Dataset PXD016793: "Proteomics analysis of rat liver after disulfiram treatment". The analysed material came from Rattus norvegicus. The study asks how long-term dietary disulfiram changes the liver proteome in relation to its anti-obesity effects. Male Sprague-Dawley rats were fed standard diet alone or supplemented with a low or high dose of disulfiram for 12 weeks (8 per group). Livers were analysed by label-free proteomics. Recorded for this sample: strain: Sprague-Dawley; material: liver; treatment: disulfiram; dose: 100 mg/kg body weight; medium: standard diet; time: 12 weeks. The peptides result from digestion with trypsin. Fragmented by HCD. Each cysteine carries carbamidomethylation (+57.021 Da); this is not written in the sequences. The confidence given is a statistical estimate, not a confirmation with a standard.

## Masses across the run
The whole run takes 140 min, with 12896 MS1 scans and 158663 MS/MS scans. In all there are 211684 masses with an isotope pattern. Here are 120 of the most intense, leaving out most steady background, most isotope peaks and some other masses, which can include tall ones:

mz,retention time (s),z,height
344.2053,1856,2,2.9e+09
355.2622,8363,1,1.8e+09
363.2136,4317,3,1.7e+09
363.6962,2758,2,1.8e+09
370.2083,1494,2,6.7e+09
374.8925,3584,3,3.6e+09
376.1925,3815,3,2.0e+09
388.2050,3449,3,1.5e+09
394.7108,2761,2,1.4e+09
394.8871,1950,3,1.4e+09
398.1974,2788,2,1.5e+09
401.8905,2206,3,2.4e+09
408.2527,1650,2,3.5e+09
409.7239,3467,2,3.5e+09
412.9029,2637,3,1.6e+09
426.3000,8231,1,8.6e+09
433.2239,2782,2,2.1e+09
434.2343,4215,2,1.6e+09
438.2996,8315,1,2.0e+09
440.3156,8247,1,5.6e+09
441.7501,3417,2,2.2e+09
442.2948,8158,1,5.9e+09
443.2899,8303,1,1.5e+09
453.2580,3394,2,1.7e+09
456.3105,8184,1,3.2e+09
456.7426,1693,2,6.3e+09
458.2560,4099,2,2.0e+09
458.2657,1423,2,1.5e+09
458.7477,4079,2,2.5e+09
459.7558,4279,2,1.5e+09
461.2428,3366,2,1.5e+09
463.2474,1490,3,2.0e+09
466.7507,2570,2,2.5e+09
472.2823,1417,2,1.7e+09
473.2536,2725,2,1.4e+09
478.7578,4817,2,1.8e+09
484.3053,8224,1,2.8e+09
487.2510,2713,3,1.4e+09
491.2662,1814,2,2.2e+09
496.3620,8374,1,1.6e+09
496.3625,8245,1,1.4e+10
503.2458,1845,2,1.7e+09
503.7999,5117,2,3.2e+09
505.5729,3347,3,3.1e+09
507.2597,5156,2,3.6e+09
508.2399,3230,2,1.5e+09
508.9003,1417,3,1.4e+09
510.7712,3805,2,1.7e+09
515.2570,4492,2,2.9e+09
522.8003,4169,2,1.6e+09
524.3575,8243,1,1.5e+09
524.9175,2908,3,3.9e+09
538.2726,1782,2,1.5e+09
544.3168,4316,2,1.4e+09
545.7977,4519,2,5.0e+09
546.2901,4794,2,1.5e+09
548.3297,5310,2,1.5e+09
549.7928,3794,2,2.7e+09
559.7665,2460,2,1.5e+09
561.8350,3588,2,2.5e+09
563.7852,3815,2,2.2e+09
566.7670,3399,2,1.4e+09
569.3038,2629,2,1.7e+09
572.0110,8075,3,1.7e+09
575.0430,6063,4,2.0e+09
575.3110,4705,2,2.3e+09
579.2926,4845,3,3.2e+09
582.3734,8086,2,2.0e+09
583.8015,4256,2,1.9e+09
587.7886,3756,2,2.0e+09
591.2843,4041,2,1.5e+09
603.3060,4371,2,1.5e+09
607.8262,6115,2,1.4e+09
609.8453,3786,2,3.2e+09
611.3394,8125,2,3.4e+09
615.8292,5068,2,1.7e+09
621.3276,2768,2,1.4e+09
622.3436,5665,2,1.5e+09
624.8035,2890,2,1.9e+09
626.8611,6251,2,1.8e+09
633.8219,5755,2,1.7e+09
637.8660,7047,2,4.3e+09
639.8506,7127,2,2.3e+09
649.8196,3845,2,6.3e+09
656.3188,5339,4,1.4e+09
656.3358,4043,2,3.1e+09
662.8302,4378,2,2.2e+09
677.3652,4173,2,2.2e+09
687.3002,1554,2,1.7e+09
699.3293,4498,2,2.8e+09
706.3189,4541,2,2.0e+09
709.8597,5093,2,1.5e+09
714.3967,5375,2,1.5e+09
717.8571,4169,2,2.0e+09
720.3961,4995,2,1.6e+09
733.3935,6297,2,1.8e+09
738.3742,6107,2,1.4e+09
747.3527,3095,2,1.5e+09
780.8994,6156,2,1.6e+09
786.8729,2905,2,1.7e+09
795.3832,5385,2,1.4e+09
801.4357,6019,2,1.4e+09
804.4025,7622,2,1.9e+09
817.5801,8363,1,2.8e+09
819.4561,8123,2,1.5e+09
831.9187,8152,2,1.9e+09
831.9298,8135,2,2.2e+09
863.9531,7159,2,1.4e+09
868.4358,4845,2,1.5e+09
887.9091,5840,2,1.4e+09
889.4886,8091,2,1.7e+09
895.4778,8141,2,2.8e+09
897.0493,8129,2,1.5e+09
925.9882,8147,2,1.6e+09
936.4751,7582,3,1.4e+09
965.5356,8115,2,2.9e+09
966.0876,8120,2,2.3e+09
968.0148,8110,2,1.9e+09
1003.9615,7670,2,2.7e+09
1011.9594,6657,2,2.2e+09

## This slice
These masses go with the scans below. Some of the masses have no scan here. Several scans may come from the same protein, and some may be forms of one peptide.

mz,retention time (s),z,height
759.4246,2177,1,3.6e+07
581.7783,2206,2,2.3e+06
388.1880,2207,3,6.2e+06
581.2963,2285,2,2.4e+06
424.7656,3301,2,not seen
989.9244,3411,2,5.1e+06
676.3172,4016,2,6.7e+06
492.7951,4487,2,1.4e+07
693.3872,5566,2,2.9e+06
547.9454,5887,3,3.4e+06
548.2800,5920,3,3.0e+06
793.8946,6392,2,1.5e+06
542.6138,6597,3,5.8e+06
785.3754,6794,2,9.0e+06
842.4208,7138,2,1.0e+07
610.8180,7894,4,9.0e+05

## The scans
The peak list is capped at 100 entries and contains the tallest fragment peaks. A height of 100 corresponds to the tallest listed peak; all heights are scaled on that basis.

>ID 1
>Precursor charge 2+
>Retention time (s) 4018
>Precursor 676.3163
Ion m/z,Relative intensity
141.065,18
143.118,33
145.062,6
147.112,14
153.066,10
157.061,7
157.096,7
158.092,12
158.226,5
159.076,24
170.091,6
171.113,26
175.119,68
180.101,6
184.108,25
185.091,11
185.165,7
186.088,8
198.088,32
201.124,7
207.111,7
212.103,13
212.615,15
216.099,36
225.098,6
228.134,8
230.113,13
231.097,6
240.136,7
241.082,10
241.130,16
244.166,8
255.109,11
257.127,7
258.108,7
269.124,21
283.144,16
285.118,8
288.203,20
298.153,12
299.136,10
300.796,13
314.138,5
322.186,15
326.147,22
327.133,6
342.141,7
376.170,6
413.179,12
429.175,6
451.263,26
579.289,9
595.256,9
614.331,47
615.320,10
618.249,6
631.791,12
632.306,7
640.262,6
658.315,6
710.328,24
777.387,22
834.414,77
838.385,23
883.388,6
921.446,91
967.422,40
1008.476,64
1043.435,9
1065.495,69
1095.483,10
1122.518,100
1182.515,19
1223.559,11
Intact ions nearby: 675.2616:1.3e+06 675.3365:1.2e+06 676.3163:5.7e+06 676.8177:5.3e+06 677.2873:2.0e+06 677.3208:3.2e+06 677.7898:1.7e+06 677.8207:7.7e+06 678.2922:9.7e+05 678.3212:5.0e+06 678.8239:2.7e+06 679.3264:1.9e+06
Proposed sequence: AGTGGSSGYYYLR
Reliability: firm
From: Tryptophan 2,3-dioxygenase (Tdo2, P21643)
Annotated peaks:
GT-H2O internal 141.065
GS internal 145.062
y1-NH3+ 158.092
GT internal 159.076
y1+ 175.119
GTG-H2O internal 198.088
b3-H2O+ 212.103
GTG internal 216.099
b3+ 230.113
b4-H2O+ 269.124
y2+ 288.203
b5-H2O+ 326.147
YY internal 327.133
b6-H2O+ 413.179
y3+ 451.263
y4+ 614.331
y12-H2O++ 631.791
y5+ 777.387
y6+ 834.414
y7+ 921.446
y8+ 1008.476
y9+ 1065.495
y10+ 1122.518
y11+ 1223.559
Looks chimeric with: GISQEQMQEFR (2+, m/z 676.82): b2+ 171.113, y2+ 322.186, y4+ 579.289, y5+ 710.328, y6+ 838.385, y7+ 967.422, y8+ 1095.483, y9+ 1182.515

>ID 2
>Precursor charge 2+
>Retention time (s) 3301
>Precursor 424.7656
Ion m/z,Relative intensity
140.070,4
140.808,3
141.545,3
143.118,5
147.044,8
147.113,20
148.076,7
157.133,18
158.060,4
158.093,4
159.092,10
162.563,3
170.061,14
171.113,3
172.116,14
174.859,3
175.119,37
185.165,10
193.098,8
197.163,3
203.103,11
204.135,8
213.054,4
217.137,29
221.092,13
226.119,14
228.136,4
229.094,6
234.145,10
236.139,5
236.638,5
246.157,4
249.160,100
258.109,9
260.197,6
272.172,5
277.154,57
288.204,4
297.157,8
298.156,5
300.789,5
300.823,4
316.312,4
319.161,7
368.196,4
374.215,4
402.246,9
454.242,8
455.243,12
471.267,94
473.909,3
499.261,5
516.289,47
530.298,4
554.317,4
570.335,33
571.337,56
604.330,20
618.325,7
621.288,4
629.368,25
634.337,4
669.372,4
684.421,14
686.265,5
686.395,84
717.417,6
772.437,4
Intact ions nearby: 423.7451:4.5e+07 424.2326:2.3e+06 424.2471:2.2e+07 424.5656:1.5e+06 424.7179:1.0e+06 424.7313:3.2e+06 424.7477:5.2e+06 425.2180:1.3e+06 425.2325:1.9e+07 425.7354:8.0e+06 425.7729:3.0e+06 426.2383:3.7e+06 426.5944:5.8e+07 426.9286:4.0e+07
Proposed sequence: unassigned

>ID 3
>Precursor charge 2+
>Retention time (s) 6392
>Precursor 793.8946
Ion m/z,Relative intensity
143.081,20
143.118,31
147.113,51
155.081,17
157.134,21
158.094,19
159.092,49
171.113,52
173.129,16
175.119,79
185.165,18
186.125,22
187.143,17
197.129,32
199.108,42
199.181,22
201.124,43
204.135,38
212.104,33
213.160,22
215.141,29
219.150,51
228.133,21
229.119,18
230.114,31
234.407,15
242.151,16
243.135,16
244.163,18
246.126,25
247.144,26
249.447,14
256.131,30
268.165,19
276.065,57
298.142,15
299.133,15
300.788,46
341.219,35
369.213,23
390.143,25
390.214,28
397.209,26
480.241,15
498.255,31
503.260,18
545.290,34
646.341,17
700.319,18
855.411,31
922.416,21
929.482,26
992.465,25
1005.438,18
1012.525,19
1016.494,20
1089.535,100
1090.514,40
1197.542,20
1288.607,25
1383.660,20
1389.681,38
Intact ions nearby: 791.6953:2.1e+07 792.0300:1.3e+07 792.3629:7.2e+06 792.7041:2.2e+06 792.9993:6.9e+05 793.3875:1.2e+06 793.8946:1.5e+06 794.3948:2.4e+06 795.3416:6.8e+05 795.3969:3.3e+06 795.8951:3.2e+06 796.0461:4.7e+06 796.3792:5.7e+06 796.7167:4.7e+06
Proposed sequence: TPGLEPHGFNFWGK
Reliability: firm
From: Tryptophan 2,3-dioxygenase (Tdo2, P21643)
Annotated peaks:
y1+ 147.113
immonium W 159.092
a2+ 171.113
y2-H2O+ 186.125
b2+ 199.108
y2+ 204.135
a3+ 228.133
b3+ 256.131
PGL internal 268.165
a4+ 341.219
b4+ 369.213
y3+ 390.214
PGLE internal 397.209
b5-H2O+ 480.241
b5+ 498.255
PHGFNF internal 700.319
y7+ 855.411
y8+ 992.465
y9+ 1089.535
b12+ 1383.660

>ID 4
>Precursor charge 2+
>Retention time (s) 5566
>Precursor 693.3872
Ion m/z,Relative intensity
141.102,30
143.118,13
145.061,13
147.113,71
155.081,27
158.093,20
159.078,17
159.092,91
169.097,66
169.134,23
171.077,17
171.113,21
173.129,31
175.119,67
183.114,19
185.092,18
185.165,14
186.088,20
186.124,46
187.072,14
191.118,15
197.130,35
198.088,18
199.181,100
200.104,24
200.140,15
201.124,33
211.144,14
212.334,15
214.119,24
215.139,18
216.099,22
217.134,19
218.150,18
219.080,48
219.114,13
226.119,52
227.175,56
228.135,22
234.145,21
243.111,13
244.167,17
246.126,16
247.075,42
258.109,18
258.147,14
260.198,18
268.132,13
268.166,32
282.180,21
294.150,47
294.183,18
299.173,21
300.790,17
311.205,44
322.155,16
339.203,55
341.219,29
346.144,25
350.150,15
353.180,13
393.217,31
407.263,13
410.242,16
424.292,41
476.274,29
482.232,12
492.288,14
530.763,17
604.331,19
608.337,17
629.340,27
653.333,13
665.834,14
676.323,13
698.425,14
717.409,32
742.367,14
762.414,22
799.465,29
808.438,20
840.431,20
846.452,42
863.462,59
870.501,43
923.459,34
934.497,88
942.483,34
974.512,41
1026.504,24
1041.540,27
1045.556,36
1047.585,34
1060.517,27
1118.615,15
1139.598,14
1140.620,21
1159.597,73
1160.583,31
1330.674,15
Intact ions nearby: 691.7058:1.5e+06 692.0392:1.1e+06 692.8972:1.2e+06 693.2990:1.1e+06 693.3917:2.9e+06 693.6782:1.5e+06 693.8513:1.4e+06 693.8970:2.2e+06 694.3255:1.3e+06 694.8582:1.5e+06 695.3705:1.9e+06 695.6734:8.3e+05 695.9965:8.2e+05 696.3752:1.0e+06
Proposed sequence: ILNAQELQSEIK
Reliability: firm
From: Tryptophan 2,3-dioxygenase (Tdo2, P21643)
Annotated peaks:
y1+ 147.113
a2+ 199.181
b2+ 227.175
y2+ 260.198
b3+ 341.219
y4+ 476.274
y5+ 604.331
y6+ 717.409
y7+ 846.452
y8+ 974.512
y9+ 1045.556
y10+ 1159.597
Looks chimeric with: LGPALATGNVVVM[+15.9949]K (2+, m/z 693.40): b2+ 171.113, b3+ 268.166, y2+ 294.150, b4+ 339.203, y3+ 393.217, y4+ 492.288, y7+ 762.414, y8+ 863.462, y10+ 1047.585

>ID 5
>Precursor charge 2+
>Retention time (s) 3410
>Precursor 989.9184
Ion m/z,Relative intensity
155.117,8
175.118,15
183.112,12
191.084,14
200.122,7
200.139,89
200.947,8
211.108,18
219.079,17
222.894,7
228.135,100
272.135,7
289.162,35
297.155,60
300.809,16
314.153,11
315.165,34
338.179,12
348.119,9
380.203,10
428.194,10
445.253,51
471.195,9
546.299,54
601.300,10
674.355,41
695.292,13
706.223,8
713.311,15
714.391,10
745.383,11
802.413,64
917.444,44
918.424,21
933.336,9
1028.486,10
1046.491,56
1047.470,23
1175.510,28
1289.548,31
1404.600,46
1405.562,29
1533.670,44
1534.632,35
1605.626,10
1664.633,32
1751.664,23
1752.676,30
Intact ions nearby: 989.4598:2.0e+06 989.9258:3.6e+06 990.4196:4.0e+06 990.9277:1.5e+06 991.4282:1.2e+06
Proposed sequence: NLSMEDNEEDGAQTGVNR
Reliability: good
From: Tryptophan 2,3-dioxygenase (Tdo2, P21643)
Annotated peaks:
y1+ 175.118
SM-CO internal 191.084
a2+ 200.139
b2-NH3+ 211.108
SM internal 219.079
b2+ 228.135
y2-NH3+ 272.135
y2+ 289.162
b3-H2O+ 297.155
b3+ 315.165
b4-H2O+ 428.194
y4+ 445.253
y5+ 546.299
y6+ 674.355
y7+ 745.383
y8+ 802.413
y9+ 917.444
y10-H2O+ 1028.486
y10+ 1046.491
y11+ 1175.510
y12+ 1289.548
y13+ 1404.600

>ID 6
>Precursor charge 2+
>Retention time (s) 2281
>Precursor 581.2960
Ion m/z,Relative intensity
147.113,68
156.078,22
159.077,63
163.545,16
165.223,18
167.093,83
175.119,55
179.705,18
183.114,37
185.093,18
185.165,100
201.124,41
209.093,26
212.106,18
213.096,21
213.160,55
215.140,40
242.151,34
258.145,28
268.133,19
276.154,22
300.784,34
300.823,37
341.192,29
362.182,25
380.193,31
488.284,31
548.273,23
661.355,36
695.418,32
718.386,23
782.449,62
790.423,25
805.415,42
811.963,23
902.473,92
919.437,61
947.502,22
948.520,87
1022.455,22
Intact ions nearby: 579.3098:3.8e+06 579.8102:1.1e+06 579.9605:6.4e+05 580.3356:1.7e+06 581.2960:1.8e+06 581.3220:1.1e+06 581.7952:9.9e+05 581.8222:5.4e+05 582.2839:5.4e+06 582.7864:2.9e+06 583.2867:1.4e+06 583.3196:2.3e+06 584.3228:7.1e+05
Proposed sequence: SATPSGLSASQR
Reliability: firm
From: Guided entry of tail-anchored proteins factor CAMLG (Camlg, Q6DGG9)
Annotated peaks:
b2+ 159.077
y1+ 175.119
SGL internal 258.145
y5+ 548.273
y6+ 661.355
y7+ 718.386
y8+ 805.415
y9+ 902.473

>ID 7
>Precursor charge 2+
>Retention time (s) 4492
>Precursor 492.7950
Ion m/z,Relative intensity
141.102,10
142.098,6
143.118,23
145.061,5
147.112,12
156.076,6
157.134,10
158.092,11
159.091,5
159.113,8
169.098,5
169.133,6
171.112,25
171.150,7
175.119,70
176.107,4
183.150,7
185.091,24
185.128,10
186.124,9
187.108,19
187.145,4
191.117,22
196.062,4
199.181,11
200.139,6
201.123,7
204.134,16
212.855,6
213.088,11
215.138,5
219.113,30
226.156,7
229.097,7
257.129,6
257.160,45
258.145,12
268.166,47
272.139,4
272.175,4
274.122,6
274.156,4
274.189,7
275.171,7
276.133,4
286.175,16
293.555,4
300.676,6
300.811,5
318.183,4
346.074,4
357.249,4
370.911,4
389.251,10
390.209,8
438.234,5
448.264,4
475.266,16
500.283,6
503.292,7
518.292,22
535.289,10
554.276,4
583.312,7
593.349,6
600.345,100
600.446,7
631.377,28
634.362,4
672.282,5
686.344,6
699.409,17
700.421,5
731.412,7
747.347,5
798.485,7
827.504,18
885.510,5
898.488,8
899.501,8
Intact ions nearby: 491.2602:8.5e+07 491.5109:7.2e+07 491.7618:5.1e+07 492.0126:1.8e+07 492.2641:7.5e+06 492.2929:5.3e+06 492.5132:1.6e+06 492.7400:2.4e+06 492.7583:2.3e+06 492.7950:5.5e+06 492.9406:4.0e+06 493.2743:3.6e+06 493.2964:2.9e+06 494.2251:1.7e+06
Proposed sequence: VSVVPLGTGR
Reliability: firm
From: 3-beta-hydroxysteroid-Delta(8),Delta(7)-isomerase (Ebp, Q9JJ46)
Annotated peaks:
y1-NH3+ 158.092
a2+ 159.113
b2-H2O+ 169.098
y1+ 175.119
b2+ 187.108
b3-H2O+ 268.166
b3+ 286.175
y6++ 300.676
y4+ 390.209
y5+ 503.292
y6-NH3+ 583.312
y6+ 600.345
y7+ 699.409
y8+ 798.485
y9+ 885.510
Looks chimeric with: DPPPKDPVIETIR (3+, m/z 492.94): b2+ 213.088, y3+ 389.251, y4+ 518.292, b5+ 535.289, y5+ 631.377

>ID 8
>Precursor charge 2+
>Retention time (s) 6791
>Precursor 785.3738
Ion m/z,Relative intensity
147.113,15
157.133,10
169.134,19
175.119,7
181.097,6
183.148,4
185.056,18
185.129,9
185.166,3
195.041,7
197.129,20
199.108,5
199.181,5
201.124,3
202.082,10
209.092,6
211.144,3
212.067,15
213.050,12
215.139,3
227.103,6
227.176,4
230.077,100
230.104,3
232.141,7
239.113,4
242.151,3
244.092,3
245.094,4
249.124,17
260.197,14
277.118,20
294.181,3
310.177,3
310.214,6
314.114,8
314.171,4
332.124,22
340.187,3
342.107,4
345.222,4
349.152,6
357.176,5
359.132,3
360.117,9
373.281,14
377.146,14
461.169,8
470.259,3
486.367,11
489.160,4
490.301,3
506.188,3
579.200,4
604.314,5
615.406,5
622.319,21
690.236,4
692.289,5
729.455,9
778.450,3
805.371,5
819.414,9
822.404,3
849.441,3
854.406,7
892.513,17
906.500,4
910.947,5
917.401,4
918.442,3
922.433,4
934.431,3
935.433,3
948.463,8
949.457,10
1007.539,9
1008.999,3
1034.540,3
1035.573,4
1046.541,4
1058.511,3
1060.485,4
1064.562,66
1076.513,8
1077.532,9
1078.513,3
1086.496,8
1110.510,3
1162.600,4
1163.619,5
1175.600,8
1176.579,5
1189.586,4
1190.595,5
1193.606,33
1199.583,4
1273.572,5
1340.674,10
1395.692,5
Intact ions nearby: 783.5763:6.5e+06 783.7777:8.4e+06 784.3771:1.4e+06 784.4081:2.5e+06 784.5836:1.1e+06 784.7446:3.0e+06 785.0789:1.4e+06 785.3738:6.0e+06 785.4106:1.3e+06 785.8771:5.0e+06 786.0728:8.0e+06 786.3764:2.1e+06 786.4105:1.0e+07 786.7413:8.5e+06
Proposed sequence: DNFEGDYNELLLK
Reliability: firm
From: Tryptophan 2,3-dioxygenase (Tdo2, P21643)
Annotated peaks:
y1+ 147.113
LL-CO internal 199.181
a2+ 202.082
b2-H2O+ 212.067
b2-NH3+ 213.050
LL internal 227.176
b2+ 230.077
NE internal 244.092
FE-CO internal 249.124
y2+ 260.197
FE internal 277.118
a3+ 349.152
NEL internal 357.176
b3-H2O+ 359.132
b3-NH3+ 360.117
y3+ 373.281
b3+ 377.146
NELL internal 470.259
y4+ 486.367
b4-NH3+ 489.160
b4+ 506.188
y5+ 615.406
y6+ 729.455
y7+ 892.513
y8+ 1007.539
y9+ 1064.562
y10-H2O+ 1175.600
y10-NH3+ 1176.579
y10+ 1193.606
y11+ 1340.674

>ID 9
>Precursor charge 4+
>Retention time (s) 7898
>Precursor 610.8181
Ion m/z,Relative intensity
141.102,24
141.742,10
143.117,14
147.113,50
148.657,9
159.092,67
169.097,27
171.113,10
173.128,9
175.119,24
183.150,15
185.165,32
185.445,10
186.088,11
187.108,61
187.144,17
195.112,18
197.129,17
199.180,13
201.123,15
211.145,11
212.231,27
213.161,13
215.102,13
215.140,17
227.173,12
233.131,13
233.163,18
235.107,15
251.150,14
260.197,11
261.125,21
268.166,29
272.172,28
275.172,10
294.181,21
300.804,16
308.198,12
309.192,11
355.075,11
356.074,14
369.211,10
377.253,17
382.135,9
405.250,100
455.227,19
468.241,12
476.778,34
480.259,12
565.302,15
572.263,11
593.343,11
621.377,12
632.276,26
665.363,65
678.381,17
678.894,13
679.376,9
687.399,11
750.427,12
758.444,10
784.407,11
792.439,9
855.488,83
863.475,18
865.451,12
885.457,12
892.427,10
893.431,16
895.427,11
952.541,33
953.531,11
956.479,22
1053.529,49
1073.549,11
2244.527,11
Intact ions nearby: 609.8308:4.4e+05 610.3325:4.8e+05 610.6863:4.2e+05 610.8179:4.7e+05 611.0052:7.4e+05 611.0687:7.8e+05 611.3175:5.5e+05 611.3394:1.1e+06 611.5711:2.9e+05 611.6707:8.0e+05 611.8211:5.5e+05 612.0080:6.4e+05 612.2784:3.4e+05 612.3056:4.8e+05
Proposed sequence: IHDEHLFIITHQAYELWFK
Reliability: firm
From: Tryptophan 2,3-dioxygenase (Tdo2, P21643)
Annotated peaks:
y1+ 147.113
immonium W 159.092
b2+ 251.150
y2+ 294.181
y3+ 480.259
y4+ 593.343
b5+ 632.276
y6+ 885.457
b7+ 892.427
y7+ 956.479

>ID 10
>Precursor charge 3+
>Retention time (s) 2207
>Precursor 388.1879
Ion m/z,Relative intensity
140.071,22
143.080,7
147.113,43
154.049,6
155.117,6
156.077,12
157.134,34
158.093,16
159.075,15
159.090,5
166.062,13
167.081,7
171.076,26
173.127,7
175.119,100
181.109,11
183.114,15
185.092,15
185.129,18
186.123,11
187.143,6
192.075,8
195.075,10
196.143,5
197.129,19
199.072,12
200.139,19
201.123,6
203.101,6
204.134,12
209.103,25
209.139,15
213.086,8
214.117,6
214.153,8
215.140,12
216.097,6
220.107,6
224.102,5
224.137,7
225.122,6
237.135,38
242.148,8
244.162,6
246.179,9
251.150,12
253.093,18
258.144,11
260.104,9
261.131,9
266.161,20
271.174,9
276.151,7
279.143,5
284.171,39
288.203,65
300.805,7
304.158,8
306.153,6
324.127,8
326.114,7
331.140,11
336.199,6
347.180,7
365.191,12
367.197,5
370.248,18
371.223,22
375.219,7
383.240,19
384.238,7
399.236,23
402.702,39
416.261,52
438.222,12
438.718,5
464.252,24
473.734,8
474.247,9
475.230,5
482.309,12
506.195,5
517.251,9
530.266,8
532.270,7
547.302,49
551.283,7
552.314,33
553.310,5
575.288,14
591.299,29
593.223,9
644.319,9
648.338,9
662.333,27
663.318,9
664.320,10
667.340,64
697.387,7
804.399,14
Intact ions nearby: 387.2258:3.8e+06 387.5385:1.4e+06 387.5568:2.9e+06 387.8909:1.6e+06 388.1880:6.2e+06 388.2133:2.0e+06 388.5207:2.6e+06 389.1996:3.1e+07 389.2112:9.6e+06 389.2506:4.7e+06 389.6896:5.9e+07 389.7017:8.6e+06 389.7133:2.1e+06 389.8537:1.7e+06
Proposed sequence: ESAAHDYTLR
Reliability: firm
From: Tyrosine-protein phosphatase non-receptor type 11 (Ptpn11, P41499)
Annotated peaks:
y1-NH3+ 158.093
y1+ 175.119
y3-H2O++ 186.123
b2-H2O+ 199.072
y2-NH3+ 271.174
y2+ 288.203
y6++ 402.702
y7++ 438.222
y9++ 517.251
y4+ 552.314
y5+ 667.340
y6+ 804.399

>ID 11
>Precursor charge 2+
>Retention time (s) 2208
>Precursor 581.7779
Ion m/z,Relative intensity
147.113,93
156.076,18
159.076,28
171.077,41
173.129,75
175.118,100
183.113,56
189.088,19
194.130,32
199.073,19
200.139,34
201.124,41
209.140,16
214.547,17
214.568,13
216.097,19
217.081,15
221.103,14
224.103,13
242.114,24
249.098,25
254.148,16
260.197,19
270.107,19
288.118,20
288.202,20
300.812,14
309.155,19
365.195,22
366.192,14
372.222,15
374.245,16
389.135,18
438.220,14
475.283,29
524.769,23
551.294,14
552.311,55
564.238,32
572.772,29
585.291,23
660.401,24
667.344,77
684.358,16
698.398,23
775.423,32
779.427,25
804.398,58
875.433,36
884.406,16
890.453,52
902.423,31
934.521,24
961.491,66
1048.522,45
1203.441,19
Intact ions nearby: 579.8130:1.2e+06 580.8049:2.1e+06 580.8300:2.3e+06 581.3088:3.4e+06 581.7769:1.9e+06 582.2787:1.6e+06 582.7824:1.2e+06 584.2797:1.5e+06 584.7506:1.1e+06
The same neutral mass as scan 10, at another charge and at about the same time. Recurring here: that scan's y1+, y2+, y4+, y5+, y6+ and y7++.
Proposed sequence: ESAAHDYTLR
Reliability: firm
From: Tyrosine-protein phosphatase non-receptor type 11 (Ptpn11, P41499)
Annotated peaks:
y1+ 175.118
a2+ 189.088
b2-H2O+ 199.073
b2+ 217.081
b3-H2O+ 270.107
b3+ 288.118
y2+ 288.202
y3-NH3+ 372.222
y7++ 438.220
y4+ 552.311
prec-H2O++ 572.772
y5+ 667.344
y6+ 804.398
y7+ 875.433

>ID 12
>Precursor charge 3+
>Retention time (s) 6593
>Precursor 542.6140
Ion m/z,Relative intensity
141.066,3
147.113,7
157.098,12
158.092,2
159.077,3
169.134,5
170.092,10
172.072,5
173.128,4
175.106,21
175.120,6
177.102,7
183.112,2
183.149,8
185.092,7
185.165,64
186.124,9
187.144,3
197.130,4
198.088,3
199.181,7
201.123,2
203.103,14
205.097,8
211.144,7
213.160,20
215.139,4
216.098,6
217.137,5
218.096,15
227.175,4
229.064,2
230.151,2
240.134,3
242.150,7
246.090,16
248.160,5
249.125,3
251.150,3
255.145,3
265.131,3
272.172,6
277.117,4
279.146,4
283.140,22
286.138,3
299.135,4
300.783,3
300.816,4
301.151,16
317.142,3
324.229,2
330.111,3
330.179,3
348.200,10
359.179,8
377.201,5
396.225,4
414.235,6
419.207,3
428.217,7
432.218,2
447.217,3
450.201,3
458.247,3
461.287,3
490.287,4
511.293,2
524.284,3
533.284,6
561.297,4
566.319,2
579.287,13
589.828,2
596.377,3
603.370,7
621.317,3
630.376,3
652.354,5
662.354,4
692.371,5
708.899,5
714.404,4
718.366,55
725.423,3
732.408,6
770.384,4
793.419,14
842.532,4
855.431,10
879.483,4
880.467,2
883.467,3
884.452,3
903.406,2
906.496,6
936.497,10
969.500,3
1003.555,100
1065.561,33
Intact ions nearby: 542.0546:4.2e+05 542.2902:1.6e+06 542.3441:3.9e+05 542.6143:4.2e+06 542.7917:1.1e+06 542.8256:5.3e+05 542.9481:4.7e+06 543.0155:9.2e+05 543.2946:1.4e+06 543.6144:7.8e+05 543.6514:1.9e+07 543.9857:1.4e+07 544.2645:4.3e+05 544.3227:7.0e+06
Proposed sequence: TTNMLPLHPYWPR
Reliability: firm
From: 3-beta-hydroxysteroid-Delta(8),Delta(7)-isomerase (Ebp, Q9JJ46)
Annotated peaks:
y1-NH3+ 158.092
a2+ 175.106
y1+ 175.120
b2-H2O+ 185.092
b2+ 203.103
y2-NH3+ 255.145
y2+ 272.172
b3-H2O+ 299.135
b3+ 317.142
LPL internal 324.229
y6++ 428.217
y3+ 458.247
LPLH internal 461.287
y8++ 533.284
y9++ 589.828
y4+ 621.317
y5+ 718.366
y6+ 855.431
y8+ 1065.561
Looks chimeric with: FGFEIIETK (2+, m/z 542.29): y1+ 147.113, b2+ 205.097, y2+ 248.160, y3+ 377.201, y4+ 490.287, y5+ 603.370, y7+ 879.483

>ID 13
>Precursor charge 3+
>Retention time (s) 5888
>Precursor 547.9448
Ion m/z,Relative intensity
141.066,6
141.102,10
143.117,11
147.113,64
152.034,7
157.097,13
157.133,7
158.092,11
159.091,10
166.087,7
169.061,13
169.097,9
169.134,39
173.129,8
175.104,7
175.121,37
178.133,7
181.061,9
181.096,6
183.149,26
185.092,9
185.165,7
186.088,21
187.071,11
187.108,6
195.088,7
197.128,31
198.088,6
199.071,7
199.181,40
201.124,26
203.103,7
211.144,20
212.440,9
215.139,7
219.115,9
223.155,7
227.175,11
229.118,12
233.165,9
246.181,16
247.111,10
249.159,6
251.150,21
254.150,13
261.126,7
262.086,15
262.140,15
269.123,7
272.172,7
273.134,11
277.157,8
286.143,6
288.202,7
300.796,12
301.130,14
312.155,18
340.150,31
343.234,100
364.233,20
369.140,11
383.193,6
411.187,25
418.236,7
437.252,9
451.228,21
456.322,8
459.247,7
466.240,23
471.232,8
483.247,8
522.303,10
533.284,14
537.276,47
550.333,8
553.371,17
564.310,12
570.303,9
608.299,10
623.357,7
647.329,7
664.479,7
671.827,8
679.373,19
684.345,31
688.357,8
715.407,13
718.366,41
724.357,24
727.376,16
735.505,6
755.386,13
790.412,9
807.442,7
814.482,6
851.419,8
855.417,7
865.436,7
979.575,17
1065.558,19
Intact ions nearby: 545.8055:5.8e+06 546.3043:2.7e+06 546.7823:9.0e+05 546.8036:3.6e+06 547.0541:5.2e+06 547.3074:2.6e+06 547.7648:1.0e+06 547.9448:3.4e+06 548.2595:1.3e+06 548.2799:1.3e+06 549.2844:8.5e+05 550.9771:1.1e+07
Against scan 12, the neutral mass is about 15.99 Da heavier. Recurring here: that scan's b2+, y1+, y2+, y5+, y6+, y8+ and y8++.
Proposed sequence: TTNM[+15.9949]LPLHPYWPR
Reliability: good
From: 3-beta-hydroxysteroid-Delta(8),Delta(7)-isomerase (Ebp, Q9JJ46)
Annotated peaks:
y1-NH3+ 158.092
immonium W 159.091
a2+ 175.104
y1+ 175.121
b2-H2O+ 185.092
b2+ 203.103
y2+ 272.172
y8++ 533.284
y5+ 718.366
y6+ 855.417
y8+ 1065.558
Looks chimeric with: ATIHVSDIQELYVR (3+, m/z 548.63): y3+ 437.252, b5+ 522.303, y4+ 550.333, y5+ 679.373, b7+ 724.357

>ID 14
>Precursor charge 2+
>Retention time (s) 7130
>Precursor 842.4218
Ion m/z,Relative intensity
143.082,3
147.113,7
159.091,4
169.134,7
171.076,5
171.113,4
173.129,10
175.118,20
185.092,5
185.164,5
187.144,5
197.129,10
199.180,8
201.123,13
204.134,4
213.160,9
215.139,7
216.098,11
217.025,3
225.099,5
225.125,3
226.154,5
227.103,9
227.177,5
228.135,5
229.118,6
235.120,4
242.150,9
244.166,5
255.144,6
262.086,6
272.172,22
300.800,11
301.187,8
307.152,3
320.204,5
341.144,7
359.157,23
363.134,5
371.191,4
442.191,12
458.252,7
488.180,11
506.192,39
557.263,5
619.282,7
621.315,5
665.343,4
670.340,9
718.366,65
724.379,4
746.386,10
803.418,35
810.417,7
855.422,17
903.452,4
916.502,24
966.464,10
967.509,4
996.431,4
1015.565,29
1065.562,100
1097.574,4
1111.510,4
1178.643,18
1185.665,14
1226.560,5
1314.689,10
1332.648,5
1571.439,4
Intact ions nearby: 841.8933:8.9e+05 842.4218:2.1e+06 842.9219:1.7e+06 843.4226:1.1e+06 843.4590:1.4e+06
Relative to scan 13, this peptide measures about 42.02 Da heavier. The peaks in common include scan 13's y1+, y2+, y5+, y6+ and y8+.
Proposed sequence: [+42.0106]-TTNM[+15.9949]LPLHPYWPR
Reliability: firm
From: 3-beta-hydroxysteroid-Delta(8),Delta(7)-isomerase (Ebp, Q9JJ46)
Annotated peaks:
immonium W 159.091
y1+ 175.118
TN internal 216.098
b2-H2O+ 227.103
HP internal 235.120
y2-NH3+ 255.144
NM[+15.9949] internal 262.086
y2+ 272.172
b3-H2O+ 341.144
b3+ 359.157
TNM[+15.9949] internal 363.134
b4-CH4SO+ 442.191
y3+ 458.252
b4-H2O+ 488.180
b4+ 506.192
b5+ 619.282
y4+ 621.315
y5+ 718.366
prec-CH4SO++ 810.417
y6+ 855.422
b8+ 966.464
y8+ 1065.562
y9+ 1178.643

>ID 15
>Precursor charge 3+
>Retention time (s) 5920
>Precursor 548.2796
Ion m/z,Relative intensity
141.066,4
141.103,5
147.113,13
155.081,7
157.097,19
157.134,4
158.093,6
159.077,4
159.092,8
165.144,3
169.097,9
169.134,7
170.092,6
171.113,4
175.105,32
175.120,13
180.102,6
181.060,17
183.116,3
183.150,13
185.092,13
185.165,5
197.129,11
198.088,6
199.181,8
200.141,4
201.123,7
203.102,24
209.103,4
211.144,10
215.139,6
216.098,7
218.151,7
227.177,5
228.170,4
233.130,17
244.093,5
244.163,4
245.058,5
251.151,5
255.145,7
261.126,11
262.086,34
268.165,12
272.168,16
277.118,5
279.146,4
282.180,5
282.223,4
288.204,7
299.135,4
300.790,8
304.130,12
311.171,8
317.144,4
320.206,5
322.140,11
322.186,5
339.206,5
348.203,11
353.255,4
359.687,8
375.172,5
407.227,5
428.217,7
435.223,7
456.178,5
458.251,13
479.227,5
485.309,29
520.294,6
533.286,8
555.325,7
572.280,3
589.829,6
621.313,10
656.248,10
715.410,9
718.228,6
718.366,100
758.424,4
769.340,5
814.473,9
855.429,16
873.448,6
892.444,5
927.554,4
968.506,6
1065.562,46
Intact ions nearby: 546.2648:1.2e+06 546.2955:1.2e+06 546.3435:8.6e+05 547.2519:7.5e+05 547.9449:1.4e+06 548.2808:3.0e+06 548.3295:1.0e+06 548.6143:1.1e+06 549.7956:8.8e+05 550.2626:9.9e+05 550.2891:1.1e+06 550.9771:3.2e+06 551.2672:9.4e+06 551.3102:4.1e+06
Proposed sequence: TTNM[+15.9949]LPLHPYWPR isolated at M+1
Reliability: firm
From: 3-beta-hydroxysteroid-Delta(8),Delta(7)-isomerase (Ebp, Q9JJ46)
Annotated peaks:
y1-NH3+ 158.093
immonium W 159.092
a2+ 175.105
y1+ 175.120
b2-H2O+ 185.092
b2+ 203.102
y2-NH3+ 255.145
y2+ 272.168
b3-H2O+ 299.135
b3+ 317.144
PLH internal 348.203
y5++ 359.687
NM[+15.9949]L internal 375.172
y6++ 428.217
y3+ 458.251
y8++ 533.286
y9++ 589.829
y4+ 621.313
y5+ 718.366
y6+ 855.429
y7+ 968.506
y8+ 1065.562

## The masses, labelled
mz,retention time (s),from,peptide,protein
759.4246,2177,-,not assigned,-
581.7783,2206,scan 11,ESAAHDYTLR,Ptpn11
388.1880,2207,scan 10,ESAAHDYTLR,Ptpn11
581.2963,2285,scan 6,SATPSGLSASQR,Camlg
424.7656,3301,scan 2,not assigned,-
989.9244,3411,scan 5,NLSMEDNEEDGAQTGVNR,Tdo2
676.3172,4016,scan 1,AGTGGSSGYYYLR,Tdo2
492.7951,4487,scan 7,VSVVPLGTGR,Ebp
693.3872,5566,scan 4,ILNAQELQSEIK,Tdo2
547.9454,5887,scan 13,TTNM[+15.9949]LPLHPYWPR,Ebp
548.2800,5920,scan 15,TTNM[+15.9949]LPLHPYWPR isolated at M+1,Ebp
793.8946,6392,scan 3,TPGLEPHGFNFWGK,Tdo2
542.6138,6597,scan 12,TTNMLPLHPYWPR,Ebp
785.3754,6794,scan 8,DNFEGDYNELLLK,Tdo2
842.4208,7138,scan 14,[+42.0106]-TTNM[+15.9949]LPLHPYWPR,Ebp
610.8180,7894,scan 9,IHDEHLFIITHQAYELWFK,Tdo2

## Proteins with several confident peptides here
- Scans 1, 3, 4, 5, 8 and 9: 6 peptides of Tryptophan 2,3-dioxygenase (Tdo2, P21643). These scans cover residues 17-34, 51-62, 66-84, 182-194, 212-225 and 340-352 of its 406 residues.
- Scans 7, 12, 13, 14 and 15: 2 peptides of 3-beta-hydroxysteroid-Delta(8),Delta(7)-isomerase (Ebp, Q9JJ46). These scans cover residues 2-14 and 53-62 of its 230 residues.